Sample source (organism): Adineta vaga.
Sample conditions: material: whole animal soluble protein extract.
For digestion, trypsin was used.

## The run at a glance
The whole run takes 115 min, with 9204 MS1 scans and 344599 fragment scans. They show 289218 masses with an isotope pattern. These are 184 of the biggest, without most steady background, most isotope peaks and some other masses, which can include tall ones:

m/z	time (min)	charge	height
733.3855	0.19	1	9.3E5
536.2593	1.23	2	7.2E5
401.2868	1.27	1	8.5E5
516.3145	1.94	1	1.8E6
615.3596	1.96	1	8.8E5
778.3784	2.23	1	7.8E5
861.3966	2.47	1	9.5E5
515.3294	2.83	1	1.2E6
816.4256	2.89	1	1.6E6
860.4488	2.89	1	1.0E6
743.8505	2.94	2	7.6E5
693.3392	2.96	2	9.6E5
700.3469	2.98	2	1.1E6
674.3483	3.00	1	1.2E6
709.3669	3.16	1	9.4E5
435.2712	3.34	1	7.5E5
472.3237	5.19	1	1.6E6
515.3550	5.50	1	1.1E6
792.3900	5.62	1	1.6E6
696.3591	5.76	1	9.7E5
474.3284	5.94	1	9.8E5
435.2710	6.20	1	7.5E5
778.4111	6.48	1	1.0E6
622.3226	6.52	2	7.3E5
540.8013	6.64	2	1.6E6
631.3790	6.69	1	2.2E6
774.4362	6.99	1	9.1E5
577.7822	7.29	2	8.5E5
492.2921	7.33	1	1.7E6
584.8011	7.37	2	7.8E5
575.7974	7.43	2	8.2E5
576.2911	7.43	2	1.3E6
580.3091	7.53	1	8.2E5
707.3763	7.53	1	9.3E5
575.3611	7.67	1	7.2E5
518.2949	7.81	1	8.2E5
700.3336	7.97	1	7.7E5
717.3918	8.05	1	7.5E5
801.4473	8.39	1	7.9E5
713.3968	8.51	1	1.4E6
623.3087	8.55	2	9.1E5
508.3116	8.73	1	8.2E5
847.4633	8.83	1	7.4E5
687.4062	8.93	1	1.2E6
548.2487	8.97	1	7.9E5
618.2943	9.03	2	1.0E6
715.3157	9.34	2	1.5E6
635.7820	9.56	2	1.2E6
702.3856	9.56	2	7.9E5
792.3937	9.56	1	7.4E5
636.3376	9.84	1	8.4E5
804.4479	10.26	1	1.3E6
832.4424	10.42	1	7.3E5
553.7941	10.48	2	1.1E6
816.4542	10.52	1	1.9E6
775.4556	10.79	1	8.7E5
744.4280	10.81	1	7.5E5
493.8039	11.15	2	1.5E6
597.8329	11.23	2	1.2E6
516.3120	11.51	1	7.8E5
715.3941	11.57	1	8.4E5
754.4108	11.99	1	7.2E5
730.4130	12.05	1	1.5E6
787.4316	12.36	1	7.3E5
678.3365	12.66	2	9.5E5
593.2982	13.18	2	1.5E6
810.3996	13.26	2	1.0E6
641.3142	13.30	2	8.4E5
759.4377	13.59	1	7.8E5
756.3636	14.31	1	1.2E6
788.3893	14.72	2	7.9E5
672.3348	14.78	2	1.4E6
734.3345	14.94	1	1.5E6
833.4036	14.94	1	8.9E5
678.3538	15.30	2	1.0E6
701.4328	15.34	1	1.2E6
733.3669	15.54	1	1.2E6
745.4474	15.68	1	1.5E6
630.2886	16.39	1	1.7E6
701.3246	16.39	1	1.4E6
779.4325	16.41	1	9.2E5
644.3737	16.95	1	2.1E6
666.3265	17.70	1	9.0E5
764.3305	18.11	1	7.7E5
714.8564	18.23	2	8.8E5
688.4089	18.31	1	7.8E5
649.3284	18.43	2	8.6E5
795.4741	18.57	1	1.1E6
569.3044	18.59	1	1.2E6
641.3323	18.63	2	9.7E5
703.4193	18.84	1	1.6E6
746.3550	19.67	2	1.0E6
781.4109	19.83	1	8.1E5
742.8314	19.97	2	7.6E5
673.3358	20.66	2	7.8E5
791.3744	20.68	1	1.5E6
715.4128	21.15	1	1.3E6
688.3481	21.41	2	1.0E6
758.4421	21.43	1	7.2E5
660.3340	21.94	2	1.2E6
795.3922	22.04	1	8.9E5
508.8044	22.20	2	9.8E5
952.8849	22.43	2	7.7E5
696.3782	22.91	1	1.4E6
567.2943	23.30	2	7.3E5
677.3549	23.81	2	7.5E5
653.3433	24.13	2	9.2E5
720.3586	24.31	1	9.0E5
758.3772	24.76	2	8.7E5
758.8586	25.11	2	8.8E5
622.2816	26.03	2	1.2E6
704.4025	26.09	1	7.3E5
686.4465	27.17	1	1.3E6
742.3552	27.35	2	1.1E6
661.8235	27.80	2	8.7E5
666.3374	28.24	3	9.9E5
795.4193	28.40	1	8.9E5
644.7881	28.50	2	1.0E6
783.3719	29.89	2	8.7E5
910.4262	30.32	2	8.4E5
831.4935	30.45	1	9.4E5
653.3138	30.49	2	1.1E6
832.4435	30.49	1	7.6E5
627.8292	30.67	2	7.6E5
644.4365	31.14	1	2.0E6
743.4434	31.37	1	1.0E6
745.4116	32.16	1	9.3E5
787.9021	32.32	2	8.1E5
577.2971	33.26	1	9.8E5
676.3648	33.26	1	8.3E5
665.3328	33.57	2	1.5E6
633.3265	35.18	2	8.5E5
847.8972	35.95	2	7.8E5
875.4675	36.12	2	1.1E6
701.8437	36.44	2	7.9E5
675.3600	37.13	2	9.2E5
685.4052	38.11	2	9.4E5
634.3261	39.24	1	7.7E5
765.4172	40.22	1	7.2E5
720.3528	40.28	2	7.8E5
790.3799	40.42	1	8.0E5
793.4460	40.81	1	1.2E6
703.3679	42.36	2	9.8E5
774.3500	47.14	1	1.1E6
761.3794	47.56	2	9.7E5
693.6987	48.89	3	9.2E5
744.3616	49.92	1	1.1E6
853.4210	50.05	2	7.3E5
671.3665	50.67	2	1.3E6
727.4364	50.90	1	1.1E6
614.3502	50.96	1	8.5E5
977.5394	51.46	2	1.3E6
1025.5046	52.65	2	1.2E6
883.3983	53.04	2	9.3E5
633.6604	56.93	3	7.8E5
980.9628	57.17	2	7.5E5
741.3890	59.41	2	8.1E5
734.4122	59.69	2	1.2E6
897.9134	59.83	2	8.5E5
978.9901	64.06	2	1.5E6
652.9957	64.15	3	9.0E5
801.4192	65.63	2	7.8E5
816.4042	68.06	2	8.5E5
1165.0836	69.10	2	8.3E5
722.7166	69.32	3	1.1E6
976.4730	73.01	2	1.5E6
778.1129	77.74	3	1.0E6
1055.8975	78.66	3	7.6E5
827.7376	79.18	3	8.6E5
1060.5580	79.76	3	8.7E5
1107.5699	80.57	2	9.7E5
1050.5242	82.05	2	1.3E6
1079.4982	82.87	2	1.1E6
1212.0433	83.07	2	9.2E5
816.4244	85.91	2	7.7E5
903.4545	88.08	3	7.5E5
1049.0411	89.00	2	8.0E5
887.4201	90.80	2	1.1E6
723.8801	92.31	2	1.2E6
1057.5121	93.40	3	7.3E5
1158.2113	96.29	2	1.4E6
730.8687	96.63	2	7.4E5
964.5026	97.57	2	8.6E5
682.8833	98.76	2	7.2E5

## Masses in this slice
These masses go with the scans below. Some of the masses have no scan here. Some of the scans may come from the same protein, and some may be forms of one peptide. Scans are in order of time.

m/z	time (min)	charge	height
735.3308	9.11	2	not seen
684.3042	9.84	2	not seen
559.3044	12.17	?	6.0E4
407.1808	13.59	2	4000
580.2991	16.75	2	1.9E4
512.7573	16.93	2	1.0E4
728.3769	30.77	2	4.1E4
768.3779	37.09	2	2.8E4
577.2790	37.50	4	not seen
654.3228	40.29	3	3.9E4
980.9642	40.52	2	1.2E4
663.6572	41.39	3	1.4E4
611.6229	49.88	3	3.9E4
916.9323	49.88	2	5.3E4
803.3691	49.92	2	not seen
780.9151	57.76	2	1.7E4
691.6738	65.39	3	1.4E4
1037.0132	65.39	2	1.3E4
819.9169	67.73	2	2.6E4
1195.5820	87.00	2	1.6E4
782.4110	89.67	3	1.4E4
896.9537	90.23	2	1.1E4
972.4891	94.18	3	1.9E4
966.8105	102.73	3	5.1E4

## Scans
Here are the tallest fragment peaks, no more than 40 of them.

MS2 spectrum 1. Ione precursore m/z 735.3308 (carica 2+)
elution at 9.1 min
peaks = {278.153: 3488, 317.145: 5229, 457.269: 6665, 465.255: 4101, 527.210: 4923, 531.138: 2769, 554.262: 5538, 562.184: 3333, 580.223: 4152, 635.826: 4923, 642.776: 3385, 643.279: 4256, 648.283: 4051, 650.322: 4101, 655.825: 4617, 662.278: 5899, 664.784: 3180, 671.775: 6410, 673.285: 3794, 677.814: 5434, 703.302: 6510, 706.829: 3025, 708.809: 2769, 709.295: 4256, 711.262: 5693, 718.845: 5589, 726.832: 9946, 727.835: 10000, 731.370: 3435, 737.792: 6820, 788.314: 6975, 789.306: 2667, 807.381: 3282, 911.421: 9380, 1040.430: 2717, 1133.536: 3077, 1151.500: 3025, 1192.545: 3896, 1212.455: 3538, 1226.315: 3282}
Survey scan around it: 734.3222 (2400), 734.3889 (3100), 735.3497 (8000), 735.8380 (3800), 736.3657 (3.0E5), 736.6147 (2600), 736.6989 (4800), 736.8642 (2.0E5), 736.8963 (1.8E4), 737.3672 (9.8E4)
Best hit: GKDED(+14.02)NDKFEMK
P(correct): 50%
Other possibilities: GKDE(+14.02)DNDKFEMK (30%); GKD(+14.02)EDNDKFEMK (10%)
The fragments leave the site open.
From: DNA mismatch repair protein MSH2 (XAT740_LOCUS14319, A0A814IK62, Adineta ricciae)
Assignments, taking the likeliest candidate: y2 (278.153), y4 (554.262), y10(2+) (642.776), y10(2+) M+1 (643.279), b11(2+) (662.278), b6 (673.285), y11(2+) (706.829), prec-17(2+) (726.832), b7 (788.314), y7 (911.421), y9-18 (1151.500)

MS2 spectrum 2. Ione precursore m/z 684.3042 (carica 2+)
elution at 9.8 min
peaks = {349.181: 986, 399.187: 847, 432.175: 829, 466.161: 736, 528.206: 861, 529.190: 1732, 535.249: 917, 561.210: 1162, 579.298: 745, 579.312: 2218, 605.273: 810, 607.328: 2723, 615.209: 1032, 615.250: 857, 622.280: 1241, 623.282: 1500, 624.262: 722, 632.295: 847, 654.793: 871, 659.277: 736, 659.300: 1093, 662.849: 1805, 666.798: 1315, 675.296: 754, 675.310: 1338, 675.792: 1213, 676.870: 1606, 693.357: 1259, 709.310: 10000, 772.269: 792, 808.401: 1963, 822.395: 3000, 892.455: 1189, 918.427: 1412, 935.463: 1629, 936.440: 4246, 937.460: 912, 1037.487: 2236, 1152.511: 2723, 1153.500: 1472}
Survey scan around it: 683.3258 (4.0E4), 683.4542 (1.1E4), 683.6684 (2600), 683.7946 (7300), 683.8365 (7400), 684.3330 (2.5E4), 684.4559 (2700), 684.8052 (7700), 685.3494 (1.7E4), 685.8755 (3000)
Best hit: SQDTNLSSADSSR
P(correct): 99%
From: Uncharacterized protein (EDS130_LOCUS978, A0A814BQJ0, Adineta ricciae)
Assignments: y3 (349.181), b4 (432.175), b5-18 (528.206), b5-17 (529.190), y5 (535.249), y6 (622.280), b6 (659.300), prec-18(2+) (675.296), prec-17(2+) (675.792), y7 (709.310), y8 (822.395), y9-18 (918.427), y9 (936.440), y10 (1037.487), y11 (1152.511)

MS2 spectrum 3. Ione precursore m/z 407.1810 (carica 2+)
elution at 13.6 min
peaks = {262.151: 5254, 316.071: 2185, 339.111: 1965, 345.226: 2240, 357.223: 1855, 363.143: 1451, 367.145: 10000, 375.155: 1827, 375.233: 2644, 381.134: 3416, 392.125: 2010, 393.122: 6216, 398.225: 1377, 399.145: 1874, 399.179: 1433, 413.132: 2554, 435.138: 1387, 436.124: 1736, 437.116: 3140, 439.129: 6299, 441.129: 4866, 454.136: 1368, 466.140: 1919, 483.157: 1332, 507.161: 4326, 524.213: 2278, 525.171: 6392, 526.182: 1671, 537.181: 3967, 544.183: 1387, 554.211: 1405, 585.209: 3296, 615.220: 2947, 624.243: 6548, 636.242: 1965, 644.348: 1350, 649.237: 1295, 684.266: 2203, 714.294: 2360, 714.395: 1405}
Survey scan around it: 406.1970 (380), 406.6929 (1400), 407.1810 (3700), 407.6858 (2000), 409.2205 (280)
Best hit: no peptide assigned

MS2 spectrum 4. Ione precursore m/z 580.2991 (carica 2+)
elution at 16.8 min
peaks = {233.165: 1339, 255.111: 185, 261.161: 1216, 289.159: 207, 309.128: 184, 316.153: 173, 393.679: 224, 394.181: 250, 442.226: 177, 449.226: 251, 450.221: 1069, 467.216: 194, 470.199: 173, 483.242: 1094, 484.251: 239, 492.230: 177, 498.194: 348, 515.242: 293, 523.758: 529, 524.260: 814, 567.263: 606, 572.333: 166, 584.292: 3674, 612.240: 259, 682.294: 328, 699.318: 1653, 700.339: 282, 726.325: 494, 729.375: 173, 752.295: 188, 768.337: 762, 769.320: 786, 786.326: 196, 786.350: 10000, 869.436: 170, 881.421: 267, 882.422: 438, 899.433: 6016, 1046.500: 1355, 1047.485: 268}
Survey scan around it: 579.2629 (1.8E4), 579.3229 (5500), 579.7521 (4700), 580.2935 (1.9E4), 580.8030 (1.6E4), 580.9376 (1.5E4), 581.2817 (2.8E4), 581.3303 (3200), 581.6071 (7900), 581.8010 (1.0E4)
Best hit: IFISDTGHNR
P(correct): 99%
From: Uncharacterized protein (QVE165_LOCUS11051, A0A814BRI6, Adineta steineri)
Assignments: a2 (233.165), b2 (261.161), y2 (289.159), int(ISD) (316.153), y7(2+) (393.679), y8(2+) (450.221), y4 (483.242), y9-17(2+) (515.242), y9(2+) (523.758), y5-17 (567.263), y5 (584.292), y6-17 (682.294), y6 (699.318), y7-18 (768.337), y7-17 (769.320), y7 (786.350), y8-18 (881.421), y8-17 (882.422), y8 (899.433), y9 (1046.500)

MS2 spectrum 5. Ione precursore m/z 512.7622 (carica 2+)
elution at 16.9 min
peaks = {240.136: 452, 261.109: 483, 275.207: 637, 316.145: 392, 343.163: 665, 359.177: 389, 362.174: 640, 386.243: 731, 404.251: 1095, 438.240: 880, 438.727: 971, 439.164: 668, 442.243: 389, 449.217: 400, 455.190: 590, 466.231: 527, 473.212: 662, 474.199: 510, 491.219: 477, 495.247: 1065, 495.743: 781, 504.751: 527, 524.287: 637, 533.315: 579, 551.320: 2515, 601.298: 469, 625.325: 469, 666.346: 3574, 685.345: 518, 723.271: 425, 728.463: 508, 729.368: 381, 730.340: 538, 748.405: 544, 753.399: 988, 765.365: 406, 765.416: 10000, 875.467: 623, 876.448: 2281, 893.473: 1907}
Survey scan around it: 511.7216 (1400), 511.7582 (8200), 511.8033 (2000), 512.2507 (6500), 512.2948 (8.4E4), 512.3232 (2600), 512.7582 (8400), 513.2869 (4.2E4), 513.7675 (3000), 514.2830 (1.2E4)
Best hit: MQVDFEKK
P(correct): 99%
From: Uncharacterized protein (EDS130_LOCUS11043, A0A814DLY7, Adineta ricciae)
Assignments: y2 (275.207), int(QVD) (343.163), b3 (359.177), int(VDF) (362.174), y3-18 (386.243), y3 (404.251), y7-18(2+) (438.240), y7-17(2+) (438.727), b4 (474.199), y4-18 (533.315), y4 (551.320), y5 (666.346), y6 (765.416), y7-18 (875.467), y7-17 (876.448), y7 (893.473)

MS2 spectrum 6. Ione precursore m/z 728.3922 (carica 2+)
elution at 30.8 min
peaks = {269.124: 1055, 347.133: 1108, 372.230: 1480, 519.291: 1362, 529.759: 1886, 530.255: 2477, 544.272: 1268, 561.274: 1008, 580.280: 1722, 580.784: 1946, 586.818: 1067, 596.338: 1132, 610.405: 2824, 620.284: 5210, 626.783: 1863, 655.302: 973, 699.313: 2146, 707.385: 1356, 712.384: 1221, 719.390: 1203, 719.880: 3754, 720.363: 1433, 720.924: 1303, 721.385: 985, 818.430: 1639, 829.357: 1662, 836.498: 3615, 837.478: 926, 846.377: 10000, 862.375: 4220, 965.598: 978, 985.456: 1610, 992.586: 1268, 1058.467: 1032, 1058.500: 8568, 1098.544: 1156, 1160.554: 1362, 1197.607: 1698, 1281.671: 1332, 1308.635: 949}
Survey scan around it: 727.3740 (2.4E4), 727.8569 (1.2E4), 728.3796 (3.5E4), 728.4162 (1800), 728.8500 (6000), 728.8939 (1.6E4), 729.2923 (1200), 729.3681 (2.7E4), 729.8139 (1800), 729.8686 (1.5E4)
Best hit: IQVLRPEGVC(+57.02)ER
P(correct): 45%
Other possibilities: IQVIRPEGVC(+57.02)ER (45%)
The sequence fits with Ile and with Leu.
From: Uncharacterized protein (QVE165_LOCUS11051, A0A814BRI6, Adineta steineri)
Assignments, taking the likeliest candidate: b5 (610.405), y5 (620.284), prec-18(2+) (719.390), prec-17(2+) (719.880), y7-17 (829.357), b7 (836.498), y7 (846.377), y8-17 (985.456), b9 (992.586), y9-17 (1098.544), y10-17 (1197.607), b11 (1281.671)

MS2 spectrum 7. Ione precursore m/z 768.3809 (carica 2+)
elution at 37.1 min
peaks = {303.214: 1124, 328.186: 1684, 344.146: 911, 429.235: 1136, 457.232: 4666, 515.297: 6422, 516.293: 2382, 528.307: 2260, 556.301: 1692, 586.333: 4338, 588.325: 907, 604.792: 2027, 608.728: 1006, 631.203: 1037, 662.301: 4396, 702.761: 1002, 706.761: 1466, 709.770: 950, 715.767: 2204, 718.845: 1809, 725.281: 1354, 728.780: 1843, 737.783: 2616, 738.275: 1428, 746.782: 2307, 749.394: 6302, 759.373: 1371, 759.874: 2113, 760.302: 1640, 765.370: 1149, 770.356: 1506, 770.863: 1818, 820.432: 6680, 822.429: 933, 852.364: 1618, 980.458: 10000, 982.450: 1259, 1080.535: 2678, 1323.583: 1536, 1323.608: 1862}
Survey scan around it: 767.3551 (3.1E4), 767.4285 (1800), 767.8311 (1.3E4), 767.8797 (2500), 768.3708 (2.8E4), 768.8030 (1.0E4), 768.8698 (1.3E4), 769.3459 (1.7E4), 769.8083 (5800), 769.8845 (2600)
Best hit: VLDEVC(+57.02)AYAPDRK
P(correct): 99%
From: RNA helicase (XAT740_LOCUS23600, A0A814WCU6, Adineta ricciae)
Assignments: y2 (303.214), b3 (328.186), int(DEV) (344.146), a4 (429.235), b4 (457.232), y4 (515.297), a5 (528.307), b5 (556.301), y5 (586.333), y10(2+) (604.792), y11(2+) (662.301), y12(2+) (718.845), y6 (749.394), prec-18(2+) (759.373), prec-17(2+) (759.874), y7 (820.432), y8 (980.458), y11 (1323.608)

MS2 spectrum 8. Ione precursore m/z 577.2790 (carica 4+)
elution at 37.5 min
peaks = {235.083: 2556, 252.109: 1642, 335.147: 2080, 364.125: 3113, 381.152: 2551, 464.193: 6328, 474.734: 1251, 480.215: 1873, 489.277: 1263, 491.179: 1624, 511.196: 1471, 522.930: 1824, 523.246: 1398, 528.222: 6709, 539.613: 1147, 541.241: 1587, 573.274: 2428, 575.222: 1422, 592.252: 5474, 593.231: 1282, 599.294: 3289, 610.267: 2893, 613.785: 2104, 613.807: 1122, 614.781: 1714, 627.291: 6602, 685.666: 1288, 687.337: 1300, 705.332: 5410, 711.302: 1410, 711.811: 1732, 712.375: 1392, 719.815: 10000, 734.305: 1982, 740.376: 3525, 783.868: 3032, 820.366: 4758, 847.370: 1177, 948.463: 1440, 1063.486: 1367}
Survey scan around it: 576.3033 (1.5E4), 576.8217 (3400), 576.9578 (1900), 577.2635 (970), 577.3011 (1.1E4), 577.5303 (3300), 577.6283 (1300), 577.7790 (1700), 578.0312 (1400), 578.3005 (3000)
Best hit: NHEFVIKPDYDKDLQEC(+57.02)R
P(correct): 99%
From: DNA mismatch repair protein MSH2 (XAT740_LOCUS14319, A0A814IK62, Adineta ricciae)
Assignments: b2-17 (235.083), b2 (252.109), y2 (335.147), b3-17 (364.125), b3 (381.152), y3 (464.193), y7(2+) (474.734), y11(3+) (480.215), int(PDYD) (491.179), b4-17 (511.196), y8-18(2+) (523.246), b4 (528.222), y4-17 (575.222), y4 (592.252), a5 (599.294), b5-17 (610.267), y9(2+) (613.785), b5 (627.291), y16(3+) (685.666), y5 (705.332), y11-17(2+) (711.302), a6 (712.375), y11(2+) (719.815), int(PDYDKD) (734.305), b6 (740.376), y12(2+) (783.868), y6 (820.366), y7 (948.463), y8 (1063.486)

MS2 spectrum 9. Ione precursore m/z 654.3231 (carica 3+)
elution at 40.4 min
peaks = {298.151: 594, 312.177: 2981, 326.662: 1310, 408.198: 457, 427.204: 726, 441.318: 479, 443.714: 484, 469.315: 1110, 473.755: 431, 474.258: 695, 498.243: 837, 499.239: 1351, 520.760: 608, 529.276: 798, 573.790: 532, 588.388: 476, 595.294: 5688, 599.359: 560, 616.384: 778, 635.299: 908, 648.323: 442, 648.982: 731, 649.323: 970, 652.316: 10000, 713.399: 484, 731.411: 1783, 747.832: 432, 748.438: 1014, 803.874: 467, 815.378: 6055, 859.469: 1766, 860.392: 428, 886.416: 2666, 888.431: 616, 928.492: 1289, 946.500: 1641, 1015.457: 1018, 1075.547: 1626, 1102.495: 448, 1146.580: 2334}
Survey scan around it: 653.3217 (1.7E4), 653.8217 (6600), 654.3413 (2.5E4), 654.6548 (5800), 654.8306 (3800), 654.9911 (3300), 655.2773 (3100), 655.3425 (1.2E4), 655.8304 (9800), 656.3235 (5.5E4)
Best hit: KINLFDQSEAYGPADHR
P(correct): 99%
From: Uncharacterized protein (EDS130_LOCUS11043, A0A814DLY7, Adineta ricciae)
Assignments: y5(2+) (298.151), y2 (312.177), y6(2+) (326.662), y7(2+) (408.198), y3 (427.204), a4 (441.318), y8(2+) (443.714), b4 (469.315), b8(2+) (473.755), y4 (498.243), b9-18(2+) (529.276), b10(2+) (573.790), a5 (588.388), y5 (595.294), b5-17 (599.359), b5 (616.384), y6-17 (635.299), prec-18(3+) (648.323), y6 (652.316), b6-18 (713.399), b6 (731.411), y7 (815.378), b7 (859.469), y15(2+) (860.392), y8 (886.416), b8-18 (928.492), b8 (946.500), y9 (1015.457), b9 (1075.547), y10 (1102.495), b10 (1146.580)

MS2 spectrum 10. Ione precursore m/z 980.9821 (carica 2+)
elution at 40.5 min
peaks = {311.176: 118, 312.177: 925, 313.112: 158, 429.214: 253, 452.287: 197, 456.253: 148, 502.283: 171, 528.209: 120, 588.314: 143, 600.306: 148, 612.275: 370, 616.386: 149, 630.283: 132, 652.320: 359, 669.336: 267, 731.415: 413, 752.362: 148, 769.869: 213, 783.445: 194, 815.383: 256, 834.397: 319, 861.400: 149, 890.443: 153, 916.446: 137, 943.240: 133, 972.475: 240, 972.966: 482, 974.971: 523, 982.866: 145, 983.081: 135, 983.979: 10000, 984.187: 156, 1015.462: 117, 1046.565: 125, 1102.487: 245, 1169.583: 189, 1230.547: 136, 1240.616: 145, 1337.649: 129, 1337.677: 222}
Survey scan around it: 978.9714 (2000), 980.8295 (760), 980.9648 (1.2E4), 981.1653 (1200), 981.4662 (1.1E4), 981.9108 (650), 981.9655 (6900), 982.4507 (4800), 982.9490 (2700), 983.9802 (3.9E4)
The same neutral mass as scan 9, at another charge and at about the same time. The peaks in common include that scan's b5, b6, y2, y6, y7, y9 and y10.
Best hit: KINLFDQSEAYGPADHR
P(correct): 90%
From: Uncharacterized protein (EDS130_LOCUS11043, A0A814DLY7, Adineta ricciae)
Assignments: y2 (312.177), b4-17 (452.287), b5 (616.386), y6 (652.320), b6 (731.415), y7 (815.383), prec-17(2+) (972.475), y9 (1015.462), y10 (1102.487), y11 (1230.547)

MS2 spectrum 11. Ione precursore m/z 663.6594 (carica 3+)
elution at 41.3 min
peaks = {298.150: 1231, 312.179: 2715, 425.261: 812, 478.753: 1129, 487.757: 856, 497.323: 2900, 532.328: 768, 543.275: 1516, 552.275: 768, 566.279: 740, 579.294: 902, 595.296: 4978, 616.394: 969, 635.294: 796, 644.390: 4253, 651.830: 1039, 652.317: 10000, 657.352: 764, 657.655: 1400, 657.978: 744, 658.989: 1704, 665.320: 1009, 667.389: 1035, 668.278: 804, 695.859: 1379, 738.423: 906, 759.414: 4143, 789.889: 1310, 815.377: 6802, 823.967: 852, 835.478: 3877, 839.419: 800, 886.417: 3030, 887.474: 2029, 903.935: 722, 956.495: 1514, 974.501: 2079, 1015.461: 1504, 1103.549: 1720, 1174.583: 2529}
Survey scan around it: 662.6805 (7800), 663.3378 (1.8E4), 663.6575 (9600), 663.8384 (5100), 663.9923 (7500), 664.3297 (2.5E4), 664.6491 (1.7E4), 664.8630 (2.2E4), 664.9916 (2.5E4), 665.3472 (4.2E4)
Best hit: (+27.99)-KINLFDQSEAYGPADHR
P(correct): 30%
Other possibilities: KINLFDQS(+27.99)EAYGPADHR (20%)
The fragments leave the site open.
From: Uncharacterized protein (EDS130_LOCUS11043, A0A814DLY7, Adineta ricciae), if the peptide is right
Assignments, taking the likeliest candidate: y5(2+) (298.150), y2 (312.179), b8-18(2+) (478.753), b8(2+) (487.757), b9-18(2+) (543.275), b9(2+) (552.275), y5 (595.296), y6-17 (635.294), y6 (652.317), prec-18(3+) (657.655), prec-17(3+) (657.978), b6 (759.414), y7 (815.377), y8 (886.417), b7 (887.474), b8-18 (956.495), b8 (974.501), y9 (1015.461), b9 (1103.549), b10 (1174.583)

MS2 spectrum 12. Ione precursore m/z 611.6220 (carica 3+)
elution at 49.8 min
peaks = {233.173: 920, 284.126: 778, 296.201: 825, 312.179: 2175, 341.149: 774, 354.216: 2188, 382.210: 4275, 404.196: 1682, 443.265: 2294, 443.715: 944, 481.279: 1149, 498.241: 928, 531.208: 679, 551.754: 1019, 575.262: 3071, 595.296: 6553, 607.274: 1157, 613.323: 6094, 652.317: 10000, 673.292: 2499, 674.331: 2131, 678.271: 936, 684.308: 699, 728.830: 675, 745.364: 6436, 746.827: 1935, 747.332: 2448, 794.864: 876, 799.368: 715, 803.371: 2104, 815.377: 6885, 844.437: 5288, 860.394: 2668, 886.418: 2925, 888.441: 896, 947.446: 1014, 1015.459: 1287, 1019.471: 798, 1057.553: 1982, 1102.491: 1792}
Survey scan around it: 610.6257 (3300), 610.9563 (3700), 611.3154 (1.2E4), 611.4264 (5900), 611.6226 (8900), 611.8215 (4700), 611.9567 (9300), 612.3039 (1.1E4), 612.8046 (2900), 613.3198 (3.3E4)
Relative to scan 9, the neutral mass is about 128.10 Da lighter. The peaks in common include that scan's y5, y6, y7, y8, y8(2+), y9, y10 and y15(2+). Shifted by that mass: that scan's b9 to 947.446 (b8 here).
Best hit: INLFDQSEAYGPADHR
P(correct): 99%
From: Uncharacterized protein (EDS130_LOCUS11043, A0A814DLY7, Adineta ricciae)
Assignments: int(PAD) (284.126), y2 (312.179), y8(2+) (443.715), y4 (498.241), y10(2+) (551.754), y5 (595.296), y11-17(2+) (607.274), y6 (652.317), y12(2+) (673.292), y13(2+) (746.827), y13(2+) M+1 (747.332), y14-17(2+) (794.864), y14(2+) (803.371), y7 (815.377), y15(2+) (860.394), y8 (886.418), b8 (947.446), y9 (1015.459), y10 (1102.491)

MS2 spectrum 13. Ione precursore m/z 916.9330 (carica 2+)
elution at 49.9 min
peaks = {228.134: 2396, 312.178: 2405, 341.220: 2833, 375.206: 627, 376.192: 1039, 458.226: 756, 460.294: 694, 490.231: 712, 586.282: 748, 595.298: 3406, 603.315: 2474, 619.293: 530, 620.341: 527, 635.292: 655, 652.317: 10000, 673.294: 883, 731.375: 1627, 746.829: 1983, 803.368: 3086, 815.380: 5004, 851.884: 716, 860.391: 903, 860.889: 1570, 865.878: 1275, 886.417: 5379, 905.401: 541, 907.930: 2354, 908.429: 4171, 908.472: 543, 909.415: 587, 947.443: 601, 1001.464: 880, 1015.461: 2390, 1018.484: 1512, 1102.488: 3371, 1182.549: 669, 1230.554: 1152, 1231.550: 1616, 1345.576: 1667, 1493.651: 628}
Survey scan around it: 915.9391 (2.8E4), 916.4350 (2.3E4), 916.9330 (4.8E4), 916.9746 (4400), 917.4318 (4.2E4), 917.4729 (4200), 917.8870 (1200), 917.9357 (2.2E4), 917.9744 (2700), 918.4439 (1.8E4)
Same neutral mass as scan 12, at another charge and at about the same time. Shared peaks include that scan's y7, y8, y9, y10, y12(2+), y13(2+), y14(2+) and y15(2+).
Best hit: INLFDQSEAYGPADHR
P(correct): 99%
From: Uncharacterized protein (EDS130_LOCUS11043, A0A814DLY7, Adineta ricciae)
Assignments: b2 (228.134), y2 (312.178), b3 (341.220), int(NLF) (375.206), int(NLFD) (490.231), b5-17 (586.282), y5 (595.298), b5 (603.315), y6-17 (635.292), y6 (652.317), y12(2+) (673.294), b6 (731.375), y13(2+) (746.829), y14(2+) (803.368), y7 (815.380), y15-17(2+) (851.884), y15(2+) (860.391), y15(2+) M+1 (860.889), y8 (886.417), prec-18(2+) (907.930), prec-17(2+) (908.429), b8 (947.443), b9-17 (1001.464), y9 (1015.461), b9 (1018.484), y10 (1102.488), y11 (1230.554), y11 M+1 (1231.550), y12 (1345.576)

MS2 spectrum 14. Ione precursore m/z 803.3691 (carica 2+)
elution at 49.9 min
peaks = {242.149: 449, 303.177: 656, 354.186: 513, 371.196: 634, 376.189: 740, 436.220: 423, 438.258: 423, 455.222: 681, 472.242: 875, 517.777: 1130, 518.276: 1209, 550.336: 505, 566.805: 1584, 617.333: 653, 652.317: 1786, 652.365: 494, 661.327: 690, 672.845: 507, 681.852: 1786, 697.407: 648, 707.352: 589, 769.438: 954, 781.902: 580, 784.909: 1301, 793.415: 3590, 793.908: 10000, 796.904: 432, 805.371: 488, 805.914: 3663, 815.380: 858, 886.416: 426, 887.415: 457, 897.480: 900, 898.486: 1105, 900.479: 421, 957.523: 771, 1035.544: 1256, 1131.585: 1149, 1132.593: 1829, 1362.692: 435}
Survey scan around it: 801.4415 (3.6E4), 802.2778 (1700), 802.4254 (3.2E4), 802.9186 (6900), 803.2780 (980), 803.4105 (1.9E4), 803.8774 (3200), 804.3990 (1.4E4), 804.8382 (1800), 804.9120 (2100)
Against scan 12, the neutral mass is about 227.12 Da lighter. The peaks in common include that scan's y6, y7 and y8.
Best hit: LFDQSEAYGPADHR
P(correct): 80%
From: Uncharacterized protein (EDS130_LOCUS11043, A0A814DLY7, Adineta ricciae), if the peptide is right
Assignments: b3 (376.189), y6 (652.317), y7 (815.380), y8 (886.416), y8 M+1 (887.415)

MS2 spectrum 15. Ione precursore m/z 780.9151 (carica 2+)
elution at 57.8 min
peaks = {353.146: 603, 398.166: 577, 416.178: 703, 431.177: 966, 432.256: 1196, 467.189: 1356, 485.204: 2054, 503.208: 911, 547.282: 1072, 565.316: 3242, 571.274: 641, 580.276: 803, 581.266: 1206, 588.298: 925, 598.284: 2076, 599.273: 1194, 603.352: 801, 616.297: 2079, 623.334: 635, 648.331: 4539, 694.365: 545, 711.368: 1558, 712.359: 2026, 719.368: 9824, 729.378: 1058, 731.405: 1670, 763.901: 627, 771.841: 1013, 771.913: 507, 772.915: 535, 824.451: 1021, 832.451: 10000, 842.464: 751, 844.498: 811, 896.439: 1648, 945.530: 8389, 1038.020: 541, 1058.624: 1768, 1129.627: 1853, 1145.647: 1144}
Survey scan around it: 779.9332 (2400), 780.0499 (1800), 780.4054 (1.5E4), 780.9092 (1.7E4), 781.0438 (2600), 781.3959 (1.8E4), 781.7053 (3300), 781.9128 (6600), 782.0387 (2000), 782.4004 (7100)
Best hit: none found

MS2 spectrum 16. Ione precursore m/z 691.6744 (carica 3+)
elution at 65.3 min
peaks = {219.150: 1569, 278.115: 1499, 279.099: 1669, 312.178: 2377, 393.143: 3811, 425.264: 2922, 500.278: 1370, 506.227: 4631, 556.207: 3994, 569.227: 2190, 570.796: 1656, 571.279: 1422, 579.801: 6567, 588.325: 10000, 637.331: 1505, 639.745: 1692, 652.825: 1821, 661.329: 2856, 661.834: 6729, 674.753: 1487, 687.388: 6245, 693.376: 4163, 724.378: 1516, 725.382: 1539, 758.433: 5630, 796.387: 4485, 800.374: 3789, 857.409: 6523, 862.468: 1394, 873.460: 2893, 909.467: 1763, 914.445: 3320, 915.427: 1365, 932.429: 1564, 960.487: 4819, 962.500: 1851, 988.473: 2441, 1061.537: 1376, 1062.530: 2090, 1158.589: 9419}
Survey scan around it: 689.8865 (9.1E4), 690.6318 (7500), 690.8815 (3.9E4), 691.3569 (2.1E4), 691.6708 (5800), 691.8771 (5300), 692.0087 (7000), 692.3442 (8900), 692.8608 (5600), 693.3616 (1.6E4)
Best hit: FVINYDYPTSDAVYIHR
P(correct): 99%
From: RNA helicase (XAT740_LOCUS23600, A0A814WCU6, Adineta ricciae)
Assignments: a2 (219.150), int(NY) (278.115), int(YD) (279.099), y2 (312.178), int(NYD) (393.143), y3 (425.264), int(INYD) (506.227), int(NYDY) (556.207), y10-18(2+) (570.796), y10-17(2+) (571.279), y10(2+) (579.801), y4 (588.325), b5 (637.331), y11-17(2+) (652.825), y11(2+) (661.329), y5 (687.388), y6 (758.433), y13(2+) (800.374), y14(2+) (857.409), y7 (873.460), b7 (915.427), y8 (960.487), y9 (1061.537), y10 (1158.589)

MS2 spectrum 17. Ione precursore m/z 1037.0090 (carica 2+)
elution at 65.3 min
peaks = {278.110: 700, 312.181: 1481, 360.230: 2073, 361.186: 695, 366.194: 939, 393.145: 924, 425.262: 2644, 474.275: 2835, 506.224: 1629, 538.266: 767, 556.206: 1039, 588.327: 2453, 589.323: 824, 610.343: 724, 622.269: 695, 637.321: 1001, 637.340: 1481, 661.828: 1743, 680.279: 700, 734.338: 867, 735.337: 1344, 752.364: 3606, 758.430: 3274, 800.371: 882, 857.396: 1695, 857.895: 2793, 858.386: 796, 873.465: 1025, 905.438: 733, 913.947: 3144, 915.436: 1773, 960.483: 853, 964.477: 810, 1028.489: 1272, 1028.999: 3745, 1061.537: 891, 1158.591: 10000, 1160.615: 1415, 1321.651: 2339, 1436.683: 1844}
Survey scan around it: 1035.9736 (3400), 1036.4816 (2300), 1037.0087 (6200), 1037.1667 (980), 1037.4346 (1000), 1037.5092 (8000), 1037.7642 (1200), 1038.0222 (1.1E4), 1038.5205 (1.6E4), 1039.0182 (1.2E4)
Same neutral mass as scan 16, in a different charge state and at about the same time. Recurring here: scan 16's y4, y6, y7, y8, y9, y10, y13(2+) and y14(2+).
Best hit: FVINYDYPTSDAVYIHR
P(correct): 99%
From: RNA helicase (XAT740_LOCUS23600, A0A814WCU6, Adineta ricciae)
Assignments: y2 (312.181), b3 (360.230), y3 (425.262), b4 (474.275), int(INYD) (506.224), int(NYDY) (556.206), y4 (588.327), b5 (637.340), b6-18 (734.338), b6-17 (735.337), b6 (752.364), y6 (758.430), y13(2+) (800.371), y14(2+) (857.396), y14(2+) M+1 (857.895), y7 (873.465), y15-17(2+) (905.438), y15(2+) (913.947), b7 (915.436), y8 (960.483), prec-17(2+) (1028.489), y9 (1061.537), y10 (1158.591), y11 (1321.651), y12 (1436.683)

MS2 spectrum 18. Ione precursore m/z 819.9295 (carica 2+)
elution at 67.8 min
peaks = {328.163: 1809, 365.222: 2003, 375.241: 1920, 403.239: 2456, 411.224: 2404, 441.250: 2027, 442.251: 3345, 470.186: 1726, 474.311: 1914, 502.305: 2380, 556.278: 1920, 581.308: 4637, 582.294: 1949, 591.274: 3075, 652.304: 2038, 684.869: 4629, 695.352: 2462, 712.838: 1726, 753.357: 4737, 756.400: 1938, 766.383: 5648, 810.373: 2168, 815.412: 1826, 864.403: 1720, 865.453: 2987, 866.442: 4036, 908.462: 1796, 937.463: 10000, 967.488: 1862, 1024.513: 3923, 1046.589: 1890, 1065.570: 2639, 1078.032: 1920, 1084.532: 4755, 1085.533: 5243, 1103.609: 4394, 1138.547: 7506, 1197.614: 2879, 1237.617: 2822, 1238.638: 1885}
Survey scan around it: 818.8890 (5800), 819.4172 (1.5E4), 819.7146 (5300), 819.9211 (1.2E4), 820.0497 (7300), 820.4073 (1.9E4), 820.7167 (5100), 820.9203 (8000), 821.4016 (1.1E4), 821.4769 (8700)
Best hit: EPALYSLVANPPDPR
P(correct): 90%
From: a variant or close relative of Transcriptional initiation protein Tat (OKA104_LOCUS4957, A0A818L851, Adineta steineri)
Assignments: b4 (411.224), b5-18 (556.278), y5 (581.308), y6 (695.352), b7-18 (756.400), y7 (766.383), y8 (865.453), y10 (1065.570)

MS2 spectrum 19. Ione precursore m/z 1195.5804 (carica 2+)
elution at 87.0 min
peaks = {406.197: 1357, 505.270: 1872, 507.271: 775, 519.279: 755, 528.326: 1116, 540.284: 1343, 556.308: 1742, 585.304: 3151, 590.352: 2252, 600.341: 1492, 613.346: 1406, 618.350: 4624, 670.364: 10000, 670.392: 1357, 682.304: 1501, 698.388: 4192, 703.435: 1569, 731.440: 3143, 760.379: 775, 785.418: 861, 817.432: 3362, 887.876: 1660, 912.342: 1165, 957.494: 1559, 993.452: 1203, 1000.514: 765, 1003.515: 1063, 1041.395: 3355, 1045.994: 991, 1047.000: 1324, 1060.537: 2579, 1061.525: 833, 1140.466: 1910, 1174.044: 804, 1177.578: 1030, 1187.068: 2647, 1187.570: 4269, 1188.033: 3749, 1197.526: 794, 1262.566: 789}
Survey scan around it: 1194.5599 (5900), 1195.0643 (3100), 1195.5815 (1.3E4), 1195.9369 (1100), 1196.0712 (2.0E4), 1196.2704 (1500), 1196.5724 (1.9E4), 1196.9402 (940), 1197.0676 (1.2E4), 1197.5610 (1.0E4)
Best hit: WIDGILSSQQSDGWFGPNNLR
P(correct): 99%
From: Transcriptional initiation protein Tat (OKA104_LOCUS4957, A0A818L851, Adineta steineri)
Assignments: b5 (585.304), y5 (613.346), y6 (670.364), a6 (670.392), b6 (698.388), b7 (785.418), y7 (817.432), b9 (1000.514), y8 (1003.515), y19(2+) (1045.994), y9 (1060.537), prec-17(2+) (1187.068), prec-17(2+) M+1 (1187.570)
Likely interfering peptide: ELYVLLNENYVEDDDNMFR [z=2] - b3 (406.197), b4 (505.270), b5 (618.350), b6 (731.440), y8 (1041.395), y9 (1140.466)

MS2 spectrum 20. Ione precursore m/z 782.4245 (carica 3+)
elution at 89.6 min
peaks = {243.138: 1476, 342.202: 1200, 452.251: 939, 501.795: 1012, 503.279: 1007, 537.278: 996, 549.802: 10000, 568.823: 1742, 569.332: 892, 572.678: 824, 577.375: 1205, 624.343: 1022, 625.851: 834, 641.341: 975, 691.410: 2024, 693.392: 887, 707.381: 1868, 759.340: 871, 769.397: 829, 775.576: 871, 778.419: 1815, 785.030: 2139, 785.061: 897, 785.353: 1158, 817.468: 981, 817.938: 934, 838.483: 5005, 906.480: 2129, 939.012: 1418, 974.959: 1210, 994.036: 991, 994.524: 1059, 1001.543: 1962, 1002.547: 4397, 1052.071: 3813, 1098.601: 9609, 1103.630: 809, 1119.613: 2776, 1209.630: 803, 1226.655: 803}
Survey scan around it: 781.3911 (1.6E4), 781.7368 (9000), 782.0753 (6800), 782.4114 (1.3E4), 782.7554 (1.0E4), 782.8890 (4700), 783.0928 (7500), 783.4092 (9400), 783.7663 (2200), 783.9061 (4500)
Best hit: ELVQQIHTVAQPYFNLFGIK
P(correct): 90%
From: RNA helicase (XAT740_LOCUS23600, A0A814WCU6, Adineta ricciae)
Assignments: b3 (342.202), b4-18 (452.251), y9(2+) (549.802), y5 (577.375), b11(2+) (624.343), y6 (691.410), b6-18 (693.392), y14(2+) (817.938), y7 (838.483), y8 (1001.543), y17(2+) (1002.547), y18(2+) (1052.071), y9 (1098.601), b10 (1119.613), y10-17 (1209.630), y10 (1226.655)

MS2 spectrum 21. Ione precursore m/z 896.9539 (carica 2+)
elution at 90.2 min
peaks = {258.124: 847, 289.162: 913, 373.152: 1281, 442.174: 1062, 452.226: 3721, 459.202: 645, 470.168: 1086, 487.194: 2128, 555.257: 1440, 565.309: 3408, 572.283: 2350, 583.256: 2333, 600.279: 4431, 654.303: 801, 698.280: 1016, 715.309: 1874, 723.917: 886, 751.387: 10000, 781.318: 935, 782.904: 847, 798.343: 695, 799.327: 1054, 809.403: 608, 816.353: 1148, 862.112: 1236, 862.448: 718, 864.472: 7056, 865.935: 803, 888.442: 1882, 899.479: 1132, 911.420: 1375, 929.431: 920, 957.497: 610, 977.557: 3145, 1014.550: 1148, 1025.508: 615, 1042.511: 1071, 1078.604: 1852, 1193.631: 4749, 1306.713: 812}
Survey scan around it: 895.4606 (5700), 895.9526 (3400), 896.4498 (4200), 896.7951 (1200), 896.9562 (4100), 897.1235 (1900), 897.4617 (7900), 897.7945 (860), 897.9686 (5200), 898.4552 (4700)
Best hit: WADNIDTIIWLYNR
P(correct): 99%
From: Transcriptional initiation protein Tat (OKA104_LOCUS4957, A0A818L851, Adineta steineri)
Assignments: b2 (258.124), y2 (289.162), b3 (373.152), y3 (452.226), a4 (459.202), b4-17 (470.168), b4 (487.194), y4 (565.309), a5 (572.283), b5-17 (583.256), b5 (600.279), b6-17 (698.280), b6 (715.309), y5 (751.387), b7-18 (798.343), b7-17 (799.327), b7 (816.353), y6 (864.472), prec-17(2+) (888.442), b8-18 (911.420), b8 (929.431), y7 (977.557), b9 (1042.511), y8 (1078.604), y9 (1193.631), y10 (1306.713)

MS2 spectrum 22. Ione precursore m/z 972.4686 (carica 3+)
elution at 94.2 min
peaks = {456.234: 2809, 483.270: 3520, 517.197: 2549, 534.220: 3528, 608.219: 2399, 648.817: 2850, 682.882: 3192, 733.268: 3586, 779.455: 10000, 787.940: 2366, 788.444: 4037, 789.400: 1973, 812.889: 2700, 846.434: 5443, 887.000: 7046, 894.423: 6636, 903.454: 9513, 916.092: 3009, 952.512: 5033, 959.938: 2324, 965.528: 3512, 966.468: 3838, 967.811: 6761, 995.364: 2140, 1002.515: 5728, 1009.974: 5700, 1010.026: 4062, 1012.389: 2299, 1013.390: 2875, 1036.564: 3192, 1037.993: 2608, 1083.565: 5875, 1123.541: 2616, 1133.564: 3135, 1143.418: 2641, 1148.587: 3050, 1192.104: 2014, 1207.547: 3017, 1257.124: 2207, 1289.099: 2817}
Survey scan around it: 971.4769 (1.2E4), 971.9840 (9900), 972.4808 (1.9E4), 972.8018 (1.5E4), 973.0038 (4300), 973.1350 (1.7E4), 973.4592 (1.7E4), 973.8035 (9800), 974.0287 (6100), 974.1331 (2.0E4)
Best hit: QFEESEFDMPTPIQSIAWPILSHGR
P(correct): 90%
From: RNA helicase (XAT740_LOCUS23600, A0A814WCU6, Adineta ricciae)
Assignments: y4 (456.234), y8(2+) (483.270), b4-17 (517.197), b4 (534.220), y12(2+) (682.882), b6-17 (733.268), y7 (779.455), y14(2+) (787.940), y14(2+) M+1 (788.444), y16(2+) (887.000), y17(2+) (952.512), y8 (965.528), prec-18(3+) (966.468), b8-17 (995.364), y18(2+) (1010.026), b8 (1012.389), b8 M+1 (1013.390), y9 (1036.564), y19(2+) (1083.565), b9 (1143.418)

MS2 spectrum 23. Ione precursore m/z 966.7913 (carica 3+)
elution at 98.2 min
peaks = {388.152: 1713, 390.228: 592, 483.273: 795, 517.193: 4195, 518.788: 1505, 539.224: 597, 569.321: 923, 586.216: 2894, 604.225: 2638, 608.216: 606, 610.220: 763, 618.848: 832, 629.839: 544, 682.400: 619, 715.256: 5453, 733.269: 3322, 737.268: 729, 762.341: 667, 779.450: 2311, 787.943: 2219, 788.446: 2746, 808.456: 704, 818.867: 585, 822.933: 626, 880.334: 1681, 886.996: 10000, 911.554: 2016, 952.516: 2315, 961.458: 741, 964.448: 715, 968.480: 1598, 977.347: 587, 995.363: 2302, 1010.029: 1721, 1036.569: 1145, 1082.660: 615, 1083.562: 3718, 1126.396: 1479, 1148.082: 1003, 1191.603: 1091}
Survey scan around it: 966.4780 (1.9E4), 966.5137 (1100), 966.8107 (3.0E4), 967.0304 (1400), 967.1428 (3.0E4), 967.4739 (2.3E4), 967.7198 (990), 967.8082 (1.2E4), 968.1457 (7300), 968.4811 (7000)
Relative to scan 22, the neutral mass is about 17.03 Da lighter. Shared peaks include scan 22's y7, y8(2+), y9, y14(2+), y16(2+), y17(2+), y18(2+) and y19(2+). Shifted by that mass: that scan's b4 to 517.193, b8 to 995.363, b9 to 1126.396.
Best hit: (-17.03)-QFEESEFDMPTPIQSIAWPILSHGR
P(correct): 90%
From: RNA helicase (XAT740_LOCUS23600, A0A814WCU6, Adineta ricciae)
Assignments: b3 (388.152), y7(2+) (390.228), y8(2+) (483.273), b4 (517.193), y9(2+) (518.788), y5 (569.321), b5-18 (586.216), b5 (604.225), y11(2+) (618.848), y6 (682.400), b6-18 (715.256), b6 (733.269), y7 (779.450), y14(2+) (787.943), y14(2+) M+1 (788.446), b7 (880.334), y16(2+) (886.996), y17(2+) (952.516), b8-18 (977.347), b8 (995.363), y18(2+) (1010.029), y9 (1036.569), y19(2+) (1083.562), b9 (1126.396), y20(2+) (1148.082), y21(2+) (1191.603)

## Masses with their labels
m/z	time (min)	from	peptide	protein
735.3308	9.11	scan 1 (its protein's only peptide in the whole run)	GKDED(+14.02)NDKFEMK (site uncertain)	DNA mismatch repair protein MSH2 (A0A814IK62) (rests on one peptide)
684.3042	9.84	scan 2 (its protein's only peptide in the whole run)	SQDTNLSSADSSR	Uncharacterized protein (A0A814BQJ0) (rests on one peptide)
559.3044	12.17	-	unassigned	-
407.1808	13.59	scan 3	unassigned	-
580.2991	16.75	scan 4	IFISDTGHNR	Uncharacterized protein (A0A814BRI6)
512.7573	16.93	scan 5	MQVDFEKK	Uncharacterized protein (A0A814DLY7)
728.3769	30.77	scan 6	IQVLRPEGVC(+57.02)ER (I or L uncertain)	Uncharacterized protein (A0A814BRI6)
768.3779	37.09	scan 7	VLDEVC(+57.02)AYAPDRK	RNA helicase (A0A814WCU6)
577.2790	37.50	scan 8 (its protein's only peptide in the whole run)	NHEFVIKPDYDKDLQEC(+57.02)R	DNA mismatch repair protein MSH2 (A0A814IK62) (rests on one peptide)
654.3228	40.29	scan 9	KINLFDQSEAYGPADHR	Uncharacterized protein (A0A814DLY7)
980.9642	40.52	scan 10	KINLFDQSEAYGPADHR	Uncharacterized protein (A0A814DLY7)
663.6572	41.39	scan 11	(+27.99)-KINLFDQSEAYGPADHR (only a guess)	Uncharacterized protein (A0A814DLY7), if the peptide is right
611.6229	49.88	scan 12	INLFDQSEAYGPADHR	Uncharacterized protein (A0A814DLY7)
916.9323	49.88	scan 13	INLFDQSEAYGPADHR	Uncharacterized protein (A0A814DLY7)
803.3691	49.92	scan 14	LFDQSEAYGPADHR (uncertain)	Uncharacterized protein (A0A814DLY7), if the peptide is right
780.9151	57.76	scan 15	unassigned	-
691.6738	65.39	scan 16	FVINYDYPTSDAVYIHR	RNA helicase (A0A814WCU6)
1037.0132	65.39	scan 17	FVINYDYPTSDAVYIHR	RNA helicase (A0A814WCU6)
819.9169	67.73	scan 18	EPALYSLVANPPDPR	a variant or close relative of Transcriptional initiation protein Tat (A0A818L851)
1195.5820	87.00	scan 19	WIDGILSSQQSDGWFGPNNLR	Transcriptional initiation protein Tat (A0A818L851)
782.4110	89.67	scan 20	ELVQQIHTVAQPYFNLFGIK	RNA helicase (A0A814WCU6)
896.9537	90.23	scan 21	WADNIDTIIWLYNR	Transcriptional initiation protein Tat (A0A818L851)
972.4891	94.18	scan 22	QFEESEFDMPTPIQSIAWPILSHGR	RNA helicase (A0A814WCU6)
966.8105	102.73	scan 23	(-17.03)-QFEESEFDMPTPIQSIAWPILSHGR	RNA helicase (A0A814WCU6)

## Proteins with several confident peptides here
- Scans 1 and 8: 2 peptides of DNA mismatch repair protein MSH2 (XAT740_LOCUS14319, A0A814IK62, Adineta ricciae). These scans cover residues 256-267 and 483-500 of its 943 residues.
- Scans 4 and 6: 2 peptides of Uncharacterized protein (QVE165_LOCUS11051, A0A814BRI6, Adineta steineri). These scans cover residues 384-395 and 473-482 of its 557 residues.
- Scans 5, 9, 10, 12 and 13: 3 peptides of Uncharacterized protein (EDS130_LOCUS11043, A0A814DLY7, Adineta ricciae). These scans cover residues 65-89 of its 115 residues. Scans 11 and 14 may belong here too.
- Scans 7, 16, 17, 20, 22 and 23: 4 peptides of RNA helicase (XAT740_LOCUS23600, A0A814WCU6, Adineta ricciae). These scans cover residues 76-100, 146-165, 318-330 and 399-415 of its 908 residues.
- Scans 18, 19 and 21: 3 peptides of Transcriptional initiation protein Tat (OKA104_LOCUS4957, A0A818L851, Adineta steineri) or of its close relatives.